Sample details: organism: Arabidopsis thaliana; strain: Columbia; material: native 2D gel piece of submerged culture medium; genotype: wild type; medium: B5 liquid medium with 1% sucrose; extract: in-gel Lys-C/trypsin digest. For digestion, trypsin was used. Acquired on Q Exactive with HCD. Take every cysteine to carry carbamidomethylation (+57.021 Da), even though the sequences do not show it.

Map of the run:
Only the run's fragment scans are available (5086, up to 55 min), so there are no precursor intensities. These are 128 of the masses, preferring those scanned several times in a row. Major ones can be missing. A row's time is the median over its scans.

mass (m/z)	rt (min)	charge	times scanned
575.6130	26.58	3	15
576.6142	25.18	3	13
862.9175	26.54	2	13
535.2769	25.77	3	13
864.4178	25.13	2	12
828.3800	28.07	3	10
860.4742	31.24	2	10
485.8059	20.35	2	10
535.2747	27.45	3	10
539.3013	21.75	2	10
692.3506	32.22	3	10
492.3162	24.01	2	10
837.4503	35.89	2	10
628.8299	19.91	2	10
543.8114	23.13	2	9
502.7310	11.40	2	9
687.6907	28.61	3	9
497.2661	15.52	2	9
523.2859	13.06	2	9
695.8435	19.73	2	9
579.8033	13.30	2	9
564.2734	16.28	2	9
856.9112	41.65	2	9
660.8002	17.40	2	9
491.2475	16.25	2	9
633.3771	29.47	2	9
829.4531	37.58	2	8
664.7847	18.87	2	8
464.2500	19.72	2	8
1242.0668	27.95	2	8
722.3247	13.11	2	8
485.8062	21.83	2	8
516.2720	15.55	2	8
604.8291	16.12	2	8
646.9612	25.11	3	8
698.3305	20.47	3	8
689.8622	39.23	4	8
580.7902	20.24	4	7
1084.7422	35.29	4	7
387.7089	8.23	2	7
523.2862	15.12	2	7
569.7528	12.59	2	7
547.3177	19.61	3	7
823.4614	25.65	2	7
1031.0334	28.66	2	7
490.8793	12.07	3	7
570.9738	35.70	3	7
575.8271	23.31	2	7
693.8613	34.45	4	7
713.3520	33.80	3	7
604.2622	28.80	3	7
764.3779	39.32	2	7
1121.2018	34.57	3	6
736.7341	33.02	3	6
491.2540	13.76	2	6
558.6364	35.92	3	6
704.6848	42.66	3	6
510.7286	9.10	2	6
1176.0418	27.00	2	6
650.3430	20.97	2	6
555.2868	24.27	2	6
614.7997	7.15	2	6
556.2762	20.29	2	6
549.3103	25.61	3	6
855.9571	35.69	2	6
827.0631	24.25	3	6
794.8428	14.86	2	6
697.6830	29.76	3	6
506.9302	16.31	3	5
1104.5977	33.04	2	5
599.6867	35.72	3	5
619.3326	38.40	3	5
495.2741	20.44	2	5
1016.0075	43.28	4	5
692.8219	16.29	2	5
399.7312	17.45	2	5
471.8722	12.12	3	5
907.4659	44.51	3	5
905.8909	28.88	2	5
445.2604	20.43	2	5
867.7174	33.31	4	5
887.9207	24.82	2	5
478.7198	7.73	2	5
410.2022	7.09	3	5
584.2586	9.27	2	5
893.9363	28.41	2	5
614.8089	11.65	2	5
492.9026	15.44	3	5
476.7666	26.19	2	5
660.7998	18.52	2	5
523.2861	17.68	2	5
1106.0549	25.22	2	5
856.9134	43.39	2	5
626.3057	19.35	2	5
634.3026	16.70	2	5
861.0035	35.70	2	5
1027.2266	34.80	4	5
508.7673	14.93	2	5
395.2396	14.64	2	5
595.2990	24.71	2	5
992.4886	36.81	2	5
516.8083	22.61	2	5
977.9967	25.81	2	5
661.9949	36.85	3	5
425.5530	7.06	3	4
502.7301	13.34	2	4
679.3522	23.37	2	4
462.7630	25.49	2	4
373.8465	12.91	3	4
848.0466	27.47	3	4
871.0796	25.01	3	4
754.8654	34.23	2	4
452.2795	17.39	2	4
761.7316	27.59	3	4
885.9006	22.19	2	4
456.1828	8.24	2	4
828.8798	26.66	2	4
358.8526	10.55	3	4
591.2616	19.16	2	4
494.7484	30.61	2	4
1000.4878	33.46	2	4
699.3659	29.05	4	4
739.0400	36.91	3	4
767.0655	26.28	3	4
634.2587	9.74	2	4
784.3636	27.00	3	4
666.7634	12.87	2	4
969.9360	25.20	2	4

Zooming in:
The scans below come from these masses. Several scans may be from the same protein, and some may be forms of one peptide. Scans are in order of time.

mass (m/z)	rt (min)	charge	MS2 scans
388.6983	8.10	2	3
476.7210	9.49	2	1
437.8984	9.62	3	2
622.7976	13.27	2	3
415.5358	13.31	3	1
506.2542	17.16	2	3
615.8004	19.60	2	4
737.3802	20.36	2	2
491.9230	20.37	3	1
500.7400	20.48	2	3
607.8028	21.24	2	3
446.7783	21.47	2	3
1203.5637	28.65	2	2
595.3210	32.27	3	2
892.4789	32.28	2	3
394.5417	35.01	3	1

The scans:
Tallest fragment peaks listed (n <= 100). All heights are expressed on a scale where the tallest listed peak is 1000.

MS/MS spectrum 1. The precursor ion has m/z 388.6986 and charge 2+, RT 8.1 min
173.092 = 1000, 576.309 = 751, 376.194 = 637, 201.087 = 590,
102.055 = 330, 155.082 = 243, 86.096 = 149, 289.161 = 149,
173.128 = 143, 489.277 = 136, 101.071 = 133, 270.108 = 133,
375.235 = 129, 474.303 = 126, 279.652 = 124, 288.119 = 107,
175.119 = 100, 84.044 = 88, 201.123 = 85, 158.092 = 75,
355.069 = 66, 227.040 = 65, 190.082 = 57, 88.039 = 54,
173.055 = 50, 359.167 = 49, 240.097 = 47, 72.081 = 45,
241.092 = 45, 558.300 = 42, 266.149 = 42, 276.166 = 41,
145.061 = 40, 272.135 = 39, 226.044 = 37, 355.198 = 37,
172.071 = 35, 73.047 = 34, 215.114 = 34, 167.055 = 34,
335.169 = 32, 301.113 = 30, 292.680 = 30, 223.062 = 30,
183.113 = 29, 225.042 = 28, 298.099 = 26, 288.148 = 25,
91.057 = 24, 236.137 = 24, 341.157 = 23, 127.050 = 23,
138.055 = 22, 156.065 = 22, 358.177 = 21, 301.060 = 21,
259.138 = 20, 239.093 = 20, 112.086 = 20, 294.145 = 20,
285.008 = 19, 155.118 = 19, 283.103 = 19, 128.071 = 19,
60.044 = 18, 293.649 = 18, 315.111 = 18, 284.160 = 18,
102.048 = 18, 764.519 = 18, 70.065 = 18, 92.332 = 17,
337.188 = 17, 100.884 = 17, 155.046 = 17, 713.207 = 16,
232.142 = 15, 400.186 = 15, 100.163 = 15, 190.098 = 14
Best candidate: AESLSGGR - 99%
Fragment matches: 60.044 is imm S, 84.044 is imm E-H2O, 86.096 is imm L/I, 102.055 is imm E, 112.086 is imm R-NH3, 127.050 is int. SG-H2O, 145.061 is int. SG, 158.092 is y1-NH3+, 173.092 is a2+, 173.128 is int. SL-CO, 175.119 is y1+, 183.113 is int. SL-H2O, 201.087 is b2+, 201.123 is int. SL, 215.114 is y2-NH3+, 232.142 is y2+, 236.137 is y5-H2O++, 270.108 is b3-H2O+, 272.135 is y3-NH3+, 279.652 is y6-H2O++, 288.119 is b3+, 289.161 is y3+, 359.167 is y4-NH3+, 376.194 is y4+, 489.277 is y5+, 558.300 is y6-H2O+, 576.309 is y6+

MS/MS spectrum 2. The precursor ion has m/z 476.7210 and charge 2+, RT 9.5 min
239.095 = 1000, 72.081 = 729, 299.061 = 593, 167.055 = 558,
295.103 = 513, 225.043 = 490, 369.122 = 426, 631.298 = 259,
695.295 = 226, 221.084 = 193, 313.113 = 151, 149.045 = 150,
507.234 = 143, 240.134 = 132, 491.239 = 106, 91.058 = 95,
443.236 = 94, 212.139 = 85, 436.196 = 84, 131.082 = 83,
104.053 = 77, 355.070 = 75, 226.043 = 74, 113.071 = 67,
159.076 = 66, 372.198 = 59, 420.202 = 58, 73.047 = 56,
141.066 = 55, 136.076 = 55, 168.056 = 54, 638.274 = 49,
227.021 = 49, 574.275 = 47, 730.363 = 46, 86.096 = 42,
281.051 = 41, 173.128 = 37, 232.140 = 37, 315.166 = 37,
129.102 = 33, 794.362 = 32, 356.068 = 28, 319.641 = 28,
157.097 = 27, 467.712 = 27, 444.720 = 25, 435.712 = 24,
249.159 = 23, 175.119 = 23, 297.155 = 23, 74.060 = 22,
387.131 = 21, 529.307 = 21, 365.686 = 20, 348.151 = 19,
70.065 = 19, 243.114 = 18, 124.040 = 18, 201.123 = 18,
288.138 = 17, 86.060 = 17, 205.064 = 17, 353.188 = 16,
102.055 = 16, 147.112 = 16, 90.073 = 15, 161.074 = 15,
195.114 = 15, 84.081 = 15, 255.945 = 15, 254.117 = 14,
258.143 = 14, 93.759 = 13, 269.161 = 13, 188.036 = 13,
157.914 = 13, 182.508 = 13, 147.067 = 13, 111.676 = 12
Best candidate: GTVGMAGM[+15.9949]GR - 60%; GTVGM[+15.9949]AGMGR - 40%
The peaks do not settle the modification site.
Fragment matches for the first candidate: 72.081 is imm V, 74.060 is imm T, 104.053 is imm M, 131.082 is a2+, 141.066 is b2-H2O+, 159.076 is b2+, 175.119 is y1+, 232.140 is y2+, 240.134 is b3-H2O+, 254.117 is y5++, 258.143 is b3+, 288.138 is int. VGM, 297.155 is b4-H2O+, 315.166 is b4+, 319.641 is y6++, 348.151 is y7++, 372.198 is y4-CH4SO+, 436.196 is y4+, 443.236 is y5-CH4SO+, 444.720 is precursor-CH4SO++, 467.712 is precursor-H2O++, 507.234 is y5+, 574.275 is y6-CH4SO+, 631.298 is y7-CH4SO+, 638.274 is y6+, 695.295 is y7+, 730.363 is y8-CH4SO+, 794.362 is y8+

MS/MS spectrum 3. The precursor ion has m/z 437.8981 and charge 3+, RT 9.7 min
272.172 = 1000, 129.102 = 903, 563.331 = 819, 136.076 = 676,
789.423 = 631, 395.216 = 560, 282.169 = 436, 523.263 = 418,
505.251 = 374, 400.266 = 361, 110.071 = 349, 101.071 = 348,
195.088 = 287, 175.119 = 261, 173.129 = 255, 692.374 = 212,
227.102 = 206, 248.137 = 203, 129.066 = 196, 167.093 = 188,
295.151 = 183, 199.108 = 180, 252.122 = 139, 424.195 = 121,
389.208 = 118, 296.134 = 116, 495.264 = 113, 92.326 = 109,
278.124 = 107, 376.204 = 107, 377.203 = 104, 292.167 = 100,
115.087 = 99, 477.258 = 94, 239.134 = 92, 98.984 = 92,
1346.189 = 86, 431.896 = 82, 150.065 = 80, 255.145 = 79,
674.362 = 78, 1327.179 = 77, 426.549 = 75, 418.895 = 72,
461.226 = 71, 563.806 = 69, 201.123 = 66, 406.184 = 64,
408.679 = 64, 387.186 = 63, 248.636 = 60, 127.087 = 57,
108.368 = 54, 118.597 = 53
Best candidate: GAGHTVPEYKPR - 99%
Fragment matches: 101.071 is a2+, 110.071 is imm H, 129.066 is b2+, 136.076 is imm Y, 167.093 is int. GH-CO, 173.129 is int. TV-CO, 175.119 is y1+, 195.088 is int. GH, 199.108 is int. PE-CO, 201.123 is int. TV, 227.102 is int. PE, 255.145 is y2-NH3+, 272.172 is y2+, 278.124 is int. GHT-H2O, 282.169 is y4++, 292.167 is int. YK, 296.134 is int. GHT, 376.204 is y9+++, 395.216 is y6++, 400.266 is y3+, 406.184 is b5-H2O+, 424.195 is b5+, 431.896 is precursor-H2O+++, 495.264 is a6+, 505.251 is b6-H2O+, 523.263 is b6+, 563.331 is y4+, 563.806 is y9++, 674.362 is y5-H2O+, 692.374 is y5+, 789.423 is y6+

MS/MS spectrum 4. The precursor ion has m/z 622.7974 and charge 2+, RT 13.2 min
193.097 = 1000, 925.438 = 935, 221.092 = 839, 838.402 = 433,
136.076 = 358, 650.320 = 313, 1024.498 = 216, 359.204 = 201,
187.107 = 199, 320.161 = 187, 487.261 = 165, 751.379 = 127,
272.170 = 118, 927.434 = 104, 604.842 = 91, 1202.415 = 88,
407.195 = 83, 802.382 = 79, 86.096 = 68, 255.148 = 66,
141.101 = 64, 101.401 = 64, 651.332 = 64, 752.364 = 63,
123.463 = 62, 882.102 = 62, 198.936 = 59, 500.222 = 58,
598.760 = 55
Best candidate: GYVSSTYQSPR - 99%
Fragment matches: 136.076 is imm Y, 187.107 is int. VS, 193.097 is a2+, 221.092 is b2+, 255.148 is y2-NH3+, 272.170 is y2+, 320.161 is b3+, 359.204 is y3+, 407.195 is b4+, 487.261 is y4+, 650.320 is y5+, 751.379 is y6+, 838.402 is y7+, 925.438 is y8+, 1024.498 is y9+

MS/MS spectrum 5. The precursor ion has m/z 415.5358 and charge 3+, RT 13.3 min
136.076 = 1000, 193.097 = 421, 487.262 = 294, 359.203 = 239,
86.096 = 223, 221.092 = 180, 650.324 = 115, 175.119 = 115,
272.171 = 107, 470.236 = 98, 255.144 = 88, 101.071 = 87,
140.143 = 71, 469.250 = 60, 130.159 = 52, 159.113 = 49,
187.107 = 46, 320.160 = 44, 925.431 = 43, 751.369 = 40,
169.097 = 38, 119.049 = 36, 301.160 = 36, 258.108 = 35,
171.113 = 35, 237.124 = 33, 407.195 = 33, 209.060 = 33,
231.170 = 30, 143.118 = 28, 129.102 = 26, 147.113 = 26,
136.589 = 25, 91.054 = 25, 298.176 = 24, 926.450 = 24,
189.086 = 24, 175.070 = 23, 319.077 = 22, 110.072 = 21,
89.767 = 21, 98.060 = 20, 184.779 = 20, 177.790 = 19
Same neutral mass as scan 4, at another charge and at about the same time. The peaks in common include scan 4's b3+, b4+, y2+, y3+, y4+, y5+, y6+ and y8+.
Best candidate: GYVSSTYQSPR - 99%
Fragment matches: 101.071 is imm Q, 136.076 is imm Y, 136.589 is y2++, 159.113 is int. VS-CO, 169.097 is int. VS-H2O, 175.070 is int. SS, 175.119 is y1+, 187.107 is int. VS, 189.086 is int. ST, 193.097 is a2+, 221.092 is b2+, 255.144 is y2-NH3+, 272.171 is y2+, 320.160 is b3+, 359.203 is y3+, 407.195 is b4+, 469.250 is y4-H2O+, 470.236 is y4-NH3+, 487.262 is y4+, 650.324 is y5+, 751.369 is y6+, 925.431 is y8+

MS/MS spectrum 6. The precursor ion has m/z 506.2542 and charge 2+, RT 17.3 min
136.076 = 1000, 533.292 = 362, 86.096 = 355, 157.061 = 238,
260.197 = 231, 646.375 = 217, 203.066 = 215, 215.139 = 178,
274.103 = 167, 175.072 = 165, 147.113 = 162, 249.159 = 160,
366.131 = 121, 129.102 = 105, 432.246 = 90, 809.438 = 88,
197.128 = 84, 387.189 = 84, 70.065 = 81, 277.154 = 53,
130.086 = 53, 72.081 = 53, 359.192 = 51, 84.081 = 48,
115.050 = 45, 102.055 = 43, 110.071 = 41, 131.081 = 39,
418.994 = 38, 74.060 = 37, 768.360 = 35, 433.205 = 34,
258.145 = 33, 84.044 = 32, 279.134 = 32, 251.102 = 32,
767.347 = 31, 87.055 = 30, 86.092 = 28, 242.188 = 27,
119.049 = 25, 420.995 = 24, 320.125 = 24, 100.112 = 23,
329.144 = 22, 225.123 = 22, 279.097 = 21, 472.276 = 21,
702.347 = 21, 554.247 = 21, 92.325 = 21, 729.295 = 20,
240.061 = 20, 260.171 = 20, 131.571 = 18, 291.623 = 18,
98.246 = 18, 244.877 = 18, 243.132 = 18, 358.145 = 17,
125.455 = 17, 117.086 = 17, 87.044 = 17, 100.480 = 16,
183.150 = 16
Best candidate: SDYITGDIK - 99%
Fragment matches: 74.060 is imm T, 84.081 is imm K-NH3, 86.096 is imm L/I, 129.102 is y1-H2O+, 130.086 is y1-NH3+, 136.076 is imm Y, 147.113 is y1+, 175.072 is a2+, 197.128 is int. IT-H2O, 203.066 is b2+, 215.139 is int. IT, 242.188 is y2-H2O+, 249.159 is int. YI-CO, 251.102 is int. DY-CO, 258.145 is y5-H2O++, 260.197 is y2+, 274.103 is int. TGD, 277.154 is int. YI, 279.097 is int. DY, 366.131 is b3+, 387.189 is int. ITGD, 432.246 is y4+, 533.292 is y5+, 646.375 is y6+, 809.438 is y7+

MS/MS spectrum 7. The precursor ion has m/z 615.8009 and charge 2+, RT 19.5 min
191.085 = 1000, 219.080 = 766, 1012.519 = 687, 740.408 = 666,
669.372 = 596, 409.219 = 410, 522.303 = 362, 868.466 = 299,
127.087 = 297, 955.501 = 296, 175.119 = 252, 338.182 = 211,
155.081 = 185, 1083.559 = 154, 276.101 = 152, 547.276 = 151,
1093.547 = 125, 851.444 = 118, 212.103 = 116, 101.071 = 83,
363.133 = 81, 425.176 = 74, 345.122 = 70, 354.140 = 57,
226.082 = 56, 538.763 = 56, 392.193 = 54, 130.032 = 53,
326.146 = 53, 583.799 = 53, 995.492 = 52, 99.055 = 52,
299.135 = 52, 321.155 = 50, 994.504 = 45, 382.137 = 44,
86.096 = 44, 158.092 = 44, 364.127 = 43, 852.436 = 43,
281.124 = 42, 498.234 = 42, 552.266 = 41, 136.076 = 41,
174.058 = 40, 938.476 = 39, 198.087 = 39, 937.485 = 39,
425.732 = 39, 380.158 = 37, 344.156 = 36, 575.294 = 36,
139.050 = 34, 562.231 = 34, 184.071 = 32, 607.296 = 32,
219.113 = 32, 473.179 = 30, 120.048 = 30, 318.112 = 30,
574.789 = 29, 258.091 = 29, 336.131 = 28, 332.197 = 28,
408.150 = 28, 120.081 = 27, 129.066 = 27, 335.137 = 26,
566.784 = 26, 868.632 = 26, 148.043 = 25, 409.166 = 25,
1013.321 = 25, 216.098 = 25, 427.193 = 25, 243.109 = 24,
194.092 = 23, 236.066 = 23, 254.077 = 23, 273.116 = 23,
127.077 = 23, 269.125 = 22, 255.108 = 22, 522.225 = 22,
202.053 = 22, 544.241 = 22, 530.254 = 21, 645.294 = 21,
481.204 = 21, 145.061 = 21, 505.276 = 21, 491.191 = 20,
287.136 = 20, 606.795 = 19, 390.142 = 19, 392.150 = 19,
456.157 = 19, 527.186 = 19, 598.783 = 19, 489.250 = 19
Best candidate: M[+15.9949]AGSQAFLAYR - 99%
Fragment matches: 86.096 is imm L/I, 101.071 is imm Q, 120.048 is a1+, 120.081 is imm F, 129.066 is int. AG, 136.076 is imm Y, 145.061 is int. GS, 155.081 is b2-CH4SO+, 158.092 is y1-NH3+, 175.119 is y1+, 191.085 is a2+, 198.087 is int. SQ-H2O, 212.103 is b3-CH4SO+, 216.098 is int. SQ, 219.080 is b2+, 219.113 is int. AF, 258.091 is b3-H2O+, 269.125 is int. SQA-H2O, 276.101 is b3+, 287.136 is int. SQA, 299.135 is b4-CH4SO+, 321.155 is y2-NH3+, 332.197 is int. AFL, 335.137 is a4+, 338.182 is y2+, 344.156 is int. AGSQ, 345.122 is b4-H2O+, 363.133 is b4+, 392.193 is y3-NH3+, 409.219 is y3+, 427.193 is b5-CH4SO+, 473.179 is b5-H2O+, 491.191 is b5+, 498.234 is b6-CH4SO+, 505.276 is y4-NH3+, 522.303 is y4+, 562.231 is b6+, 583.799 is precursor-CH4SO++, 606.795 is precursor-H2O++, 669.372 is y5+, 740.408 is y6+, 851.444 is y7-NH3+, 868.466 is y7+, 937.485 is y8-H2O+, 938.476 is y8-NH3+, 955.501 is y8+, 994.504 is y9-H2O+, 995.492 is y9-NH3+, 1012.519 is y9+, 1083.559 is y10+

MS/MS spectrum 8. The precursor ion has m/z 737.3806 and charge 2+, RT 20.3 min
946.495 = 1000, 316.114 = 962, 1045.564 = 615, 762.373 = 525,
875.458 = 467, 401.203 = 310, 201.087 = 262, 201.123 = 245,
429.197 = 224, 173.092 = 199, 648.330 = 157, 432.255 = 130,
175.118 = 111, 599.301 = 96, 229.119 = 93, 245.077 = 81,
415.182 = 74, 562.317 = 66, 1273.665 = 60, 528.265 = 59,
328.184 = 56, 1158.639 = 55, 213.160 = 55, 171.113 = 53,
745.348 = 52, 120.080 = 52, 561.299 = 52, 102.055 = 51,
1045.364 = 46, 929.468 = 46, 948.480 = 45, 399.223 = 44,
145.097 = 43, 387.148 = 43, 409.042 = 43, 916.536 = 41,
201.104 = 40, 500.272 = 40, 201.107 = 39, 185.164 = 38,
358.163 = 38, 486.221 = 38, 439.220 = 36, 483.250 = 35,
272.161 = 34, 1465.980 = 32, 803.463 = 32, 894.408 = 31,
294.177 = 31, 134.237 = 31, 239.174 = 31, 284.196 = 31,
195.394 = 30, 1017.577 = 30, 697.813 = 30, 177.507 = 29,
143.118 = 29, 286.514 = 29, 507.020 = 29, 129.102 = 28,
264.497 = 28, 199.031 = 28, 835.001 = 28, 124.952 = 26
Best candidate: AEDIVAINSESGIR - 99%
Fragment matches: 102.055 is imm E, 143.118 is int. VA-CO, 171.113 is int. VA, 173.092 is a2+, 175.118 is y1+, 185.164 is int. IV-CO, 201.087 is b2+, 201.123 is int. DI-CO, 213.160 is int. IV, 229.119 is int. DI, 245.077 is int. ED, 284.196 is int. IVA, 316.114 is b3+, 328.184 is int. DIV, 358.163 is int. EDI, 399.223 is int. DIVA, 401.203 is a4+, 429.197 is b4+, 432.255 is y4+, 500.272 is a5+, 528.265 is b5+, 561.299 is y5+, 599.301 is b6+, 648.330 is y6+, 745.348 is y7-NH3+, 762.373 is y7+, 875.458 is y8+, 929.468 is y9-NH3+, 946.495 is y9+, 1045.564 is y10+, 1158.639 is y11+, 1273.665 is y12+

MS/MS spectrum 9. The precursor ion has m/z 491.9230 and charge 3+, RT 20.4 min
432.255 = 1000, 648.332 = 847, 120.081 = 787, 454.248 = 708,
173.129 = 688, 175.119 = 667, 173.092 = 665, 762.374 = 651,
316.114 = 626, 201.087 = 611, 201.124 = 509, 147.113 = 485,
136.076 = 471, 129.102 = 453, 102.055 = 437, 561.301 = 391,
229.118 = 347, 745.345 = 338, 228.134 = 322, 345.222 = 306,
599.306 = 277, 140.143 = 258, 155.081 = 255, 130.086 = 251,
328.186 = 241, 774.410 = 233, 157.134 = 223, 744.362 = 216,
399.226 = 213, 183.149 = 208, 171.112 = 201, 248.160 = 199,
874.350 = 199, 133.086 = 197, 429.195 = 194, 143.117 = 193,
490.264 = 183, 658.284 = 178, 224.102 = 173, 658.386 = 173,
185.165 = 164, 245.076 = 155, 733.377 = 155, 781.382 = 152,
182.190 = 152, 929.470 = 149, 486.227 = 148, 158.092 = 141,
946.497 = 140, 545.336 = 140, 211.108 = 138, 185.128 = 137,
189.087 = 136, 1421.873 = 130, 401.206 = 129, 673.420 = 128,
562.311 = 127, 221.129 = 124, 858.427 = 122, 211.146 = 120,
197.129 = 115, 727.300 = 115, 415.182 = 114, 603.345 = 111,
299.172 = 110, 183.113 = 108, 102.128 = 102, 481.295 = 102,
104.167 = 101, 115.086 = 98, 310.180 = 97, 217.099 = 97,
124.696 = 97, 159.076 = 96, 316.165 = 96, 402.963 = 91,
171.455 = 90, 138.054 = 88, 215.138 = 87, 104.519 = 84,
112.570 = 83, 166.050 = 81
The same neutral mass as scan 8, at another charge and at about the same time. The peaks in common include that scan's b4+, b6+, y1+, y4+, y5+, y6+, y7+ and y9+.
Best candidate: AEDIVAINSESGIR - 99%
Fragment matches: 102.055 is imm E, 158.092 is y1-NH3+, 173.092 is a2+, 175.119 is y1+, 201.087 is b2+, 299.172 is int. AIN, 316.114 is b3+, 328.186 is int. DIV, 345.222 is y3+, 399.226 is int. DIVA, 401.206 is a4+, 429.195 is b4+, 432.255 is y4+, 561.301 is y5+, 599.306 is b6+, 648.332 is y6+, 744.362 is y7-H2O+, 745.345 is y7-NH3+, 762.374 is y7+, 858.427 is y8-NH3+, 929.470 is y9-NH3+, 946.497 is y9+

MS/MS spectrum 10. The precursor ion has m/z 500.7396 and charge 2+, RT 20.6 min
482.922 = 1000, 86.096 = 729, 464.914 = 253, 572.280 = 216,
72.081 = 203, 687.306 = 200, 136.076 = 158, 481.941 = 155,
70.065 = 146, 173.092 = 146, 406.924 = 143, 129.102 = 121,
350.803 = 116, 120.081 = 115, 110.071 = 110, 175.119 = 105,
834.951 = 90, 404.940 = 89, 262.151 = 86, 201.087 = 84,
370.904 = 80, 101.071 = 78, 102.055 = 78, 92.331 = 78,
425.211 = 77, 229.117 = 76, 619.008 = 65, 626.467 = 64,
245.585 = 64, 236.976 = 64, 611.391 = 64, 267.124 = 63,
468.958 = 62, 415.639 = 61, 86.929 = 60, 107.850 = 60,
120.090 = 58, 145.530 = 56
Best candidate: EALDFYSR - 99%
Fragment matches: 86.096 is imm L/I, 102.055 is a1+, 120.081 is imm F, 136.076 is imm Y, 173.092 is a2+, 175.119 is y1+, 201.087 is b2+, 262.151 is y2+, 425.211 is y3+, 572.280 is y4+, 687.306 is y5+

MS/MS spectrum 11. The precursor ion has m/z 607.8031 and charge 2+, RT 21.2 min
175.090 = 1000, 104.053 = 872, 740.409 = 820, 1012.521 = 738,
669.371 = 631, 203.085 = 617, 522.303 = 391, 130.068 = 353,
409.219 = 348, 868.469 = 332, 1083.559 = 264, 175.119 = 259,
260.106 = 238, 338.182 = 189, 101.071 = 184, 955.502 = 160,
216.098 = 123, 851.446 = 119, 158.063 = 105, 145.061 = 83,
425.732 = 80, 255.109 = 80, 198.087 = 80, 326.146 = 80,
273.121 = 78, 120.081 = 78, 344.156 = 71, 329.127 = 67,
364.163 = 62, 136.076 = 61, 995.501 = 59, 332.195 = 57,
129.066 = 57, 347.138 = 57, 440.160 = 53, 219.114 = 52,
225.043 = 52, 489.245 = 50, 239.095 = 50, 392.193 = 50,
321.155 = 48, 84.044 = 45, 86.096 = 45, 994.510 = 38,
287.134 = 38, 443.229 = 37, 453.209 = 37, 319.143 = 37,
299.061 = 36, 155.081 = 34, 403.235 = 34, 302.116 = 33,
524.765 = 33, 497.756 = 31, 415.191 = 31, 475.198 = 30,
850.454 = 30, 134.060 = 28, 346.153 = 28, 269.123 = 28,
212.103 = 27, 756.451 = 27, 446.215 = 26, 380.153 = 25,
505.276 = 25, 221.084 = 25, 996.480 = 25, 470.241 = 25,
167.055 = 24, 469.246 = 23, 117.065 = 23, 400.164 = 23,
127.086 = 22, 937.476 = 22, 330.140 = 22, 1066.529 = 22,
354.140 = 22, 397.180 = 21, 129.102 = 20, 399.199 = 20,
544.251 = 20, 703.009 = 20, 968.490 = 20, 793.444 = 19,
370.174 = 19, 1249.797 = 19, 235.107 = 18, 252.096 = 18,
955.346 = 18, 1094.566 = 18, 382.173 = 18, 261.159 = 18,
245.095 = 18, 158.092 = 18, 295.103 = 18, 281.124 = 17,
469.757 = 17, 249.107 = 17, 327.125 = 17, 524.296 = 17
Relative to scan 7, the neutral mass is about 16.00 Da lighter. Shared peaks include scan 7's y3+, y4+, y5+, y6+, y7+, y8+, y9+ and y10+. Moved by the same mass: that scan's b2+ to 203.085, b3+ to 260.106, b4+ to 347.138, b5+ to 475.198.
Best candidate: MAGSQAFLAYR - 99%
Fragment matches: 84.044 is imm Q-NH3, 86.096 is imm L/I, 101.071 is imm Q, 104.053 is imm M, 117.065 is int. GS-CO, 120.081 is imm F, 129.066 is int. AG, 136.076 is imm Y, 145.061 is int. GS, 158.092 is y1-NH3+, 175.090 is a2+, 175.119 is y1+, 198.087 is int. SQ-H2O, 203.085 is b2+, 216.098 is int. SQ, 219.114 is int. AF, 235.107 is int. AY, 255.109 is int. GSQ-H2O, 260.106 is b3+, 261.159 is int. FL, 269.123 is int. SQA-H2O, 273.121 is int. GSQ, 287.134 is int. SQA, 319.143 is a4+, 321.155 is y2-NH3+, 329.127 is b4-H2O+, 332.195 is int. AFL, 338.182 is y2+, 344.156 is int. AGSQ, 347.138 is b4+, 392.193 is y3-NH3+, 403.235 is int. AFLA, 409.219 is y3+, 469.246 is y8-H2O++, 475.198 is b5+, 497.756 is y9-H2O++, 505.276 is y4-NH3+, 522.303 is y4+, 669.371 is y5+, 740.409 is y6+, 851.446 is y7-NH3+, 868.469 is y7+, 955.502 is y8+, 994.510 is y9-H2O+, 995.501 is y9-NH3+, 1012.521 is y9+, 1066.529 is y10-NH3+, 1083.559 is y10+

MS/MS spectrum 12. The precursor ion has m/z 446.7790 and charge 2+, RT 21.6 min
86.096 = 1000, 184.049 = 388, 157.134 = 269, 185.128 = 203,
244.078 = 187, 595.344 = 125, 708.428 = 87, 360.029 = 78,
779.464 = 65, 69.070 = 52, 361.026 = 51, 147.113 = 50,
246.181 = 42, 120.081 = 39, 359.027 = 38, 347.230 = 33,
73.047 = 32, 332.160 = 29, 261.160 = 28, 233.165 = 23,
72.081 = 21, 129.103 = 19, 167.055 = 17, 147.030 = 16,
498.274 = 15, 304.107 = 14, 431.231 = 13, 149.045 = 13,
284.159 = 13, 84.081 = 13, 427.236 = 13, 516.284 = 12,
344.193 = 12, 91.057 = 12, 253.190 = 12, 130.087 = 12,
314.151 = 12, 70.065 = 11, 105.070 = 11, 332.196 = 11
Best candidate: IAIFTTVK - 99%
Fragment matches: 72.081 is imm V, 84.081 is imm K-NH3, 86.096 is imm L/I, 120.081 is imm F, 129.103 is y1-H2O+, 130.087 is y1-NH3+, 147.113 is y1+, 157.134 is a2+, 185.128 is b2+, 233.165 is int. IF-CO, 246.181 is y2+, 261.160 is int. IF, 332.196 is int. AIF, 347.230 is y3+, 595.344 is y5+, 708.428 is y6+, 779.464 is y7+

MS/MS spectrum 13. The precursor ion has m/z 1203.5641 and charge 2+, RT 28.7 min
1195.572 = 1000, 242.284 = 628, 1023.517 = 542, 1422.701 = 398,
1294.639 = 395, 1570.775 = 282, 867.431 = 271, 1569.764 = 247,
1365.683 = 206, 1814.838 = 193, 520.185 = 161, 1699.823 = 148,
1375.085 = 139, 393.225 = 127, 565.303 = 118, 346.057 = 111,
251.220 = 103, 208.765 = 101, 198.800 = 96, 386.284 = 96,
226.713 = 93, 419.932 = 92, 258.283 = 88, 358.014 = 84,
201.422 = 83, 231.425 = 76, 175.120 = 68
Best candidate: AYSASLDEFGAVGDGVTSNTAAFR - 90%
Fragment matches: 175.120 is y1+, 393.225 is y3+, 565.303 is y5+, 867.431 is y8+, 1023.517 is y10+, 1195.572 is y12+, 1294.639 is y13+, 1365.683 is y14+, 1422.701 is y15+, 1569.764 is y16+, 1570.775 is y16+ M+1

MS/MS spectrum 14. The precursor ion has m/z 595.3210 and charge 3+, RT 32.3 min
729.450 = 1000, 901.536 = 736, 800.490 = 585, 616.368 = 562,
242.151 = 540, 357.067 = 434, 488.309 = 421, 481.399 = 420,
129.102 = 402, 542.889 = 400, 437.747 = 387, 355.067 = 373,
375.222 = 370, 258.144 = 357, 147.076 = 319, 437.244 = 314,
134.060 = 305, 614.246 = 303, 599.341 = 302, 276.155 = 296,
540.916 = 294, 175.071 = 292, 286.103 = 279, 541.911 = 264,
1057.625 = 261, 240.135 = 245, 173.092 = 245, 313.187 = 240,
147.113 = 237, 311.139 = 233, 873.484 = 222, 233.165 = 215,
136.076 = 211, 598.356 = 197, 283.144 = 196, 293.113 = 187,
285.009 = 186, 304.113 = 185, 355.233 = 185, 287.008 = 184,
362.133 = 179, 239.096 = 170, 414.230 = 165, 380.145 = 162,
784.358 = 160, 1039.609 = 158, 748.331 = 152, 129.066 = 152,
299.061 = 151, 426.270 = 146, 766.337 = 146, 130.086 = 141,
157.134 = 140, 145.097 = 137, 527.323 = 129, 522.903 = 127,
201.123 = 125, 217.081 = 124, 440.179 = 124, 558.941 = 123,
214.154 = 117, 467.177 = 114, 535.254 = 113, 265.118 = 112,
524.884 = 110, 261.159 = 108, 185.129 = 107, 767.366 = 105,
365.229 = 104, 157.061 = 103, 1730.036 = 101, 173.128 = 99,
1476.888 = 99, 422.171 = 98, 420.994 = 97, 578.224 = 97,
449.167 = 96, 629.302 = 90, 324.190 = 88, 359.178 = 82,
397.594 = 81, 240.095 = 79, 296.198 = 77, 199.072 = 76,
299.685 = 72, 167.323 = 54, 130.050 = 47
Best candidate: SSEYFIGVTAIQIVEK - 99%
Fragment matches: 129.102 is y1-H2O+, 130.086 is y1-NH3+, 136.076 is imm Y, 145.097 is int. TA-CO, 147.076 is a2+, 147.113 is y1+, 157.061 is b2-H2O+, 157.134 is int. AI-CO, 173.092 is int. TA, 173.128 is int. VT-CO, 175.071 is b2+, 185.129 is int. AI, 199.072 is int. SE-H2O, 201.123 is int. VT, 214.154 is int. IQ-CO, 217.081 is int. SE, 233.165 is int. FI-CO, 242.151 is int. IQ, 258.144 is y2-H2O+, 261.159 is int. FI, 265.118 is int. EY-CO, 276.155 is y2+, 283.144 is int. YF-CO, 286.103 is b3-H2O+, 293.113 is int. EY, 304.113 is b3+, 311.139 is int. YF, 313.187 is int. AIQ, 355.233 is int. IQI, 362.133 is int. SEY-H2O, 365.229 is y6++, 375.222 is y3+, 380.145 is int. SEY, 422.171 is int. EYF-H2O, 426.270 is int. AIQI, 440.179 is int. EYF, 449.167 is b4-H2O+, 467.177 is b4+, 488.309 is y4+, 598.356 is y5-H2O+, 599.341 is y5-NH3+, 614.246 is b5+, 616.368 is y5+, 729.450 is y6+, 766.337 is b7-H2O+, 784.358 is b7+, 800.490 is y7+, 901.536 is y8+, 1039.609 is y10-H2O+, 1057.625 is y10+

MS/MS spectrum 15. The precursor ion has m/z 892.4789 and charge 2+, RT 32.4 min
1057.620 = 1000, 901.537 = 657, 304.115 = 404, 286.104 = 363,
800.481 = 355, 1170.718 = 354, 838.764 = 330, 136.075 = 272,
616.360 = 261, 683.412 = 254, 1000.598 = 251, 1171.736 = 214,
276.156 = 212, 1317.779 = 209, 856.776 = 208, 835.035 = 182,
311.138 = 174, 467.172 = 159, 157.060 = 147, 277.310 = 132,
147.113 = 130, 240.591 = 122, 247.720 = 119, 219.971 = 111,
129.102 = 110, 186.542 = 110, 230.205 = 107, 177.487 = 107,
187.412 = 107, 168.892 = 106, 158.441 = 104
Same neutral mass as scan 14, in a different charge state and at about the same time. The peaks in common include scan 14's b3+, b4+, y1+, y2+, y5+, y7+, y8+ and y10+.
Best candidate: SSEYFIGVTAIQIVEK - 99%
Fragment matches: 129.102 is y1-H2O+, 136.075 is imm Y, 147.113 is y1+, 157.060 is b2-H2O+, 276.156 is y2+, 286.104 is b3-H2O+, 304.115 is b3+, 311.138 is int. YF, 467.172 is b4+, 616.360 is y5+, 800.481 is y7+, 901.537 is y8+, 1000.598 is y9+, 1057.620 is y10+, 1170.718 is y11+, 1317.779 is y12+

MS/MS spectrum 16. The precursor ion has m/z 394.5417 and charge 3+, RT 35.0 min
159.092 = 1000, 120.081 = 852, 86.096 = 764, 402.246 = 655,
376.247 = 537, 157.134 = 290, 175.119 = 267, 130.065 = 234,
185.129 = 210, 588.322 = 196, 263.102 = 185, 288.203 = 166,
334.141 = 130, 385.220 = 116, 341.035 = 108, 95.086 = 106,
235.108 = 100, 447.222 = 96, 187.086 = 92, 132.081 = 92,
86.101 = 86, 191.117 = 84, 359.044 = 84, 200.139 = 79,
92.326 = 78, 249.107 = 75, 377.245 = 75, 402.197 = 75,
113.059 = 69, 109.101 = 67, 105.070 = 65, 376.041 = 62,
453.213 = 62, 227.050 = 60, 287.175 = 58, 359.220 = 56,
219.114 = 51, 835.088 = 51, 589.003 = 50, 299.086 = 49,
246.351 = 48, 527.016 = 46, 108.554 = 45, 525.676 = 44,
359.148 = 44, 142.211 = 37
Best candidate: LAFDFWNLR - 99%
Fragment matches: 86.096 is imm L/I, 120.081 is imm F, 157.134 is a2+, 159.092 is imm W, 175.119 is y1+, 185.129 is b2+, 191.117 is int. AF-CO, 219.114 is int. AF, 235.108 is int. FD-CO, 263.102 is int. FD, 288.203 is y2+, 334.141 is int. AFD, 385.220 is y3-NH3+, 402.246 is y3+, 447.222 is b4+, 588.322 is y4+

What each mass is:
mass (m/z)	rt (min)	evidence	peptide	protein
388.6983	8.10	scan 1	AESLSGGR	AIR12
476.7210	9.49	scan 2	GTVGMAGM[+15.9949]GR (site uncertain)	hypothetical protein (A0A7G2DS41)
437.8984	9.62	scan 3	GAGHTVPEYKPR	SCPL20 (or a close relative)
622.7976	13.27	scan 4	GYVSSTYQSPR	hypothetical protein (A0A7G2DS41)
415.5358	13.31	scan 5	GYVSSTYQSPR	hypothetical protein (A0A7G2DS41)
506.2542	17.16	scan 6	SDYITGDIK	SCPL20
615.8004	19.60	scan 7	M[+15.9949]AGSQAFLAYR	AIR12
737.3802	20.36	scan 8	AEDIVAINSESGIR	Polygalacturonase (A0A5S9XVT1)
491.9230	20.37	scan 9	AEDIVAINSESGIR	Polygalacturonase (A0A5S9XVT1)
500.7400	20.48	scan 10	EALDFYSR	SCPL20
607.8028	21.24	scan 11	MAGSQAFLAYR	AIR12
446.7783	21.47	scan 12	IAIFTTVK	AIR12
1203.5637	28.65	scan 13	AYSASLDEFGAVGDGVTSNTAAFR	Polygalacturonase (A0A5S9XVT1)
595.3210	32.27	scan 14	SSEYFIGVTAIQIVEK	hypothetical protein (A0A7G2DS41)
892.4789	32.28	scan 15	SSEYFIGVTAIQIVEK	hypothetical protein (A0A7G2DS41)
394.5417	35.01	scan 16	LAFDFWNLR	AIR12

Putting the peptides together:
- Scans 1, 7, 11, 12 and 16: 4 peptides of Auxin-induced in root cultures protein 12 (AIR12, Q94BT2, Arabidopsis thaliana). These scans cover residues 91-101 and 126-150 of its 252 residues.
- Scans 2, 4, 5, 14 and 15: 3 peptides of hypothetical protein (AT9943_LOCUS200, A0A7G2DS41, Arabidopsis thaliana). These scans cover residues 75-85, 172-181 and 251-266 of its 433 residues.
- Scans 3, 6 and 10: 3 peptides of Serine carboxypeptidase-like 20 (SCPL20, Q8L7B2, Arabidopsis thaliana). These scans cover residues 148-156 and 471-490 of its 497 residues. 1 of the peptides could also come from a close relative.
- Scans 8, 9 and 13: 2 peptides of Polygalacturonase (At4g23500, A0A5S9XVT1, Arabidopsis thaliana). These scans cover residues 65-88 and 329-342 of its 495 residues.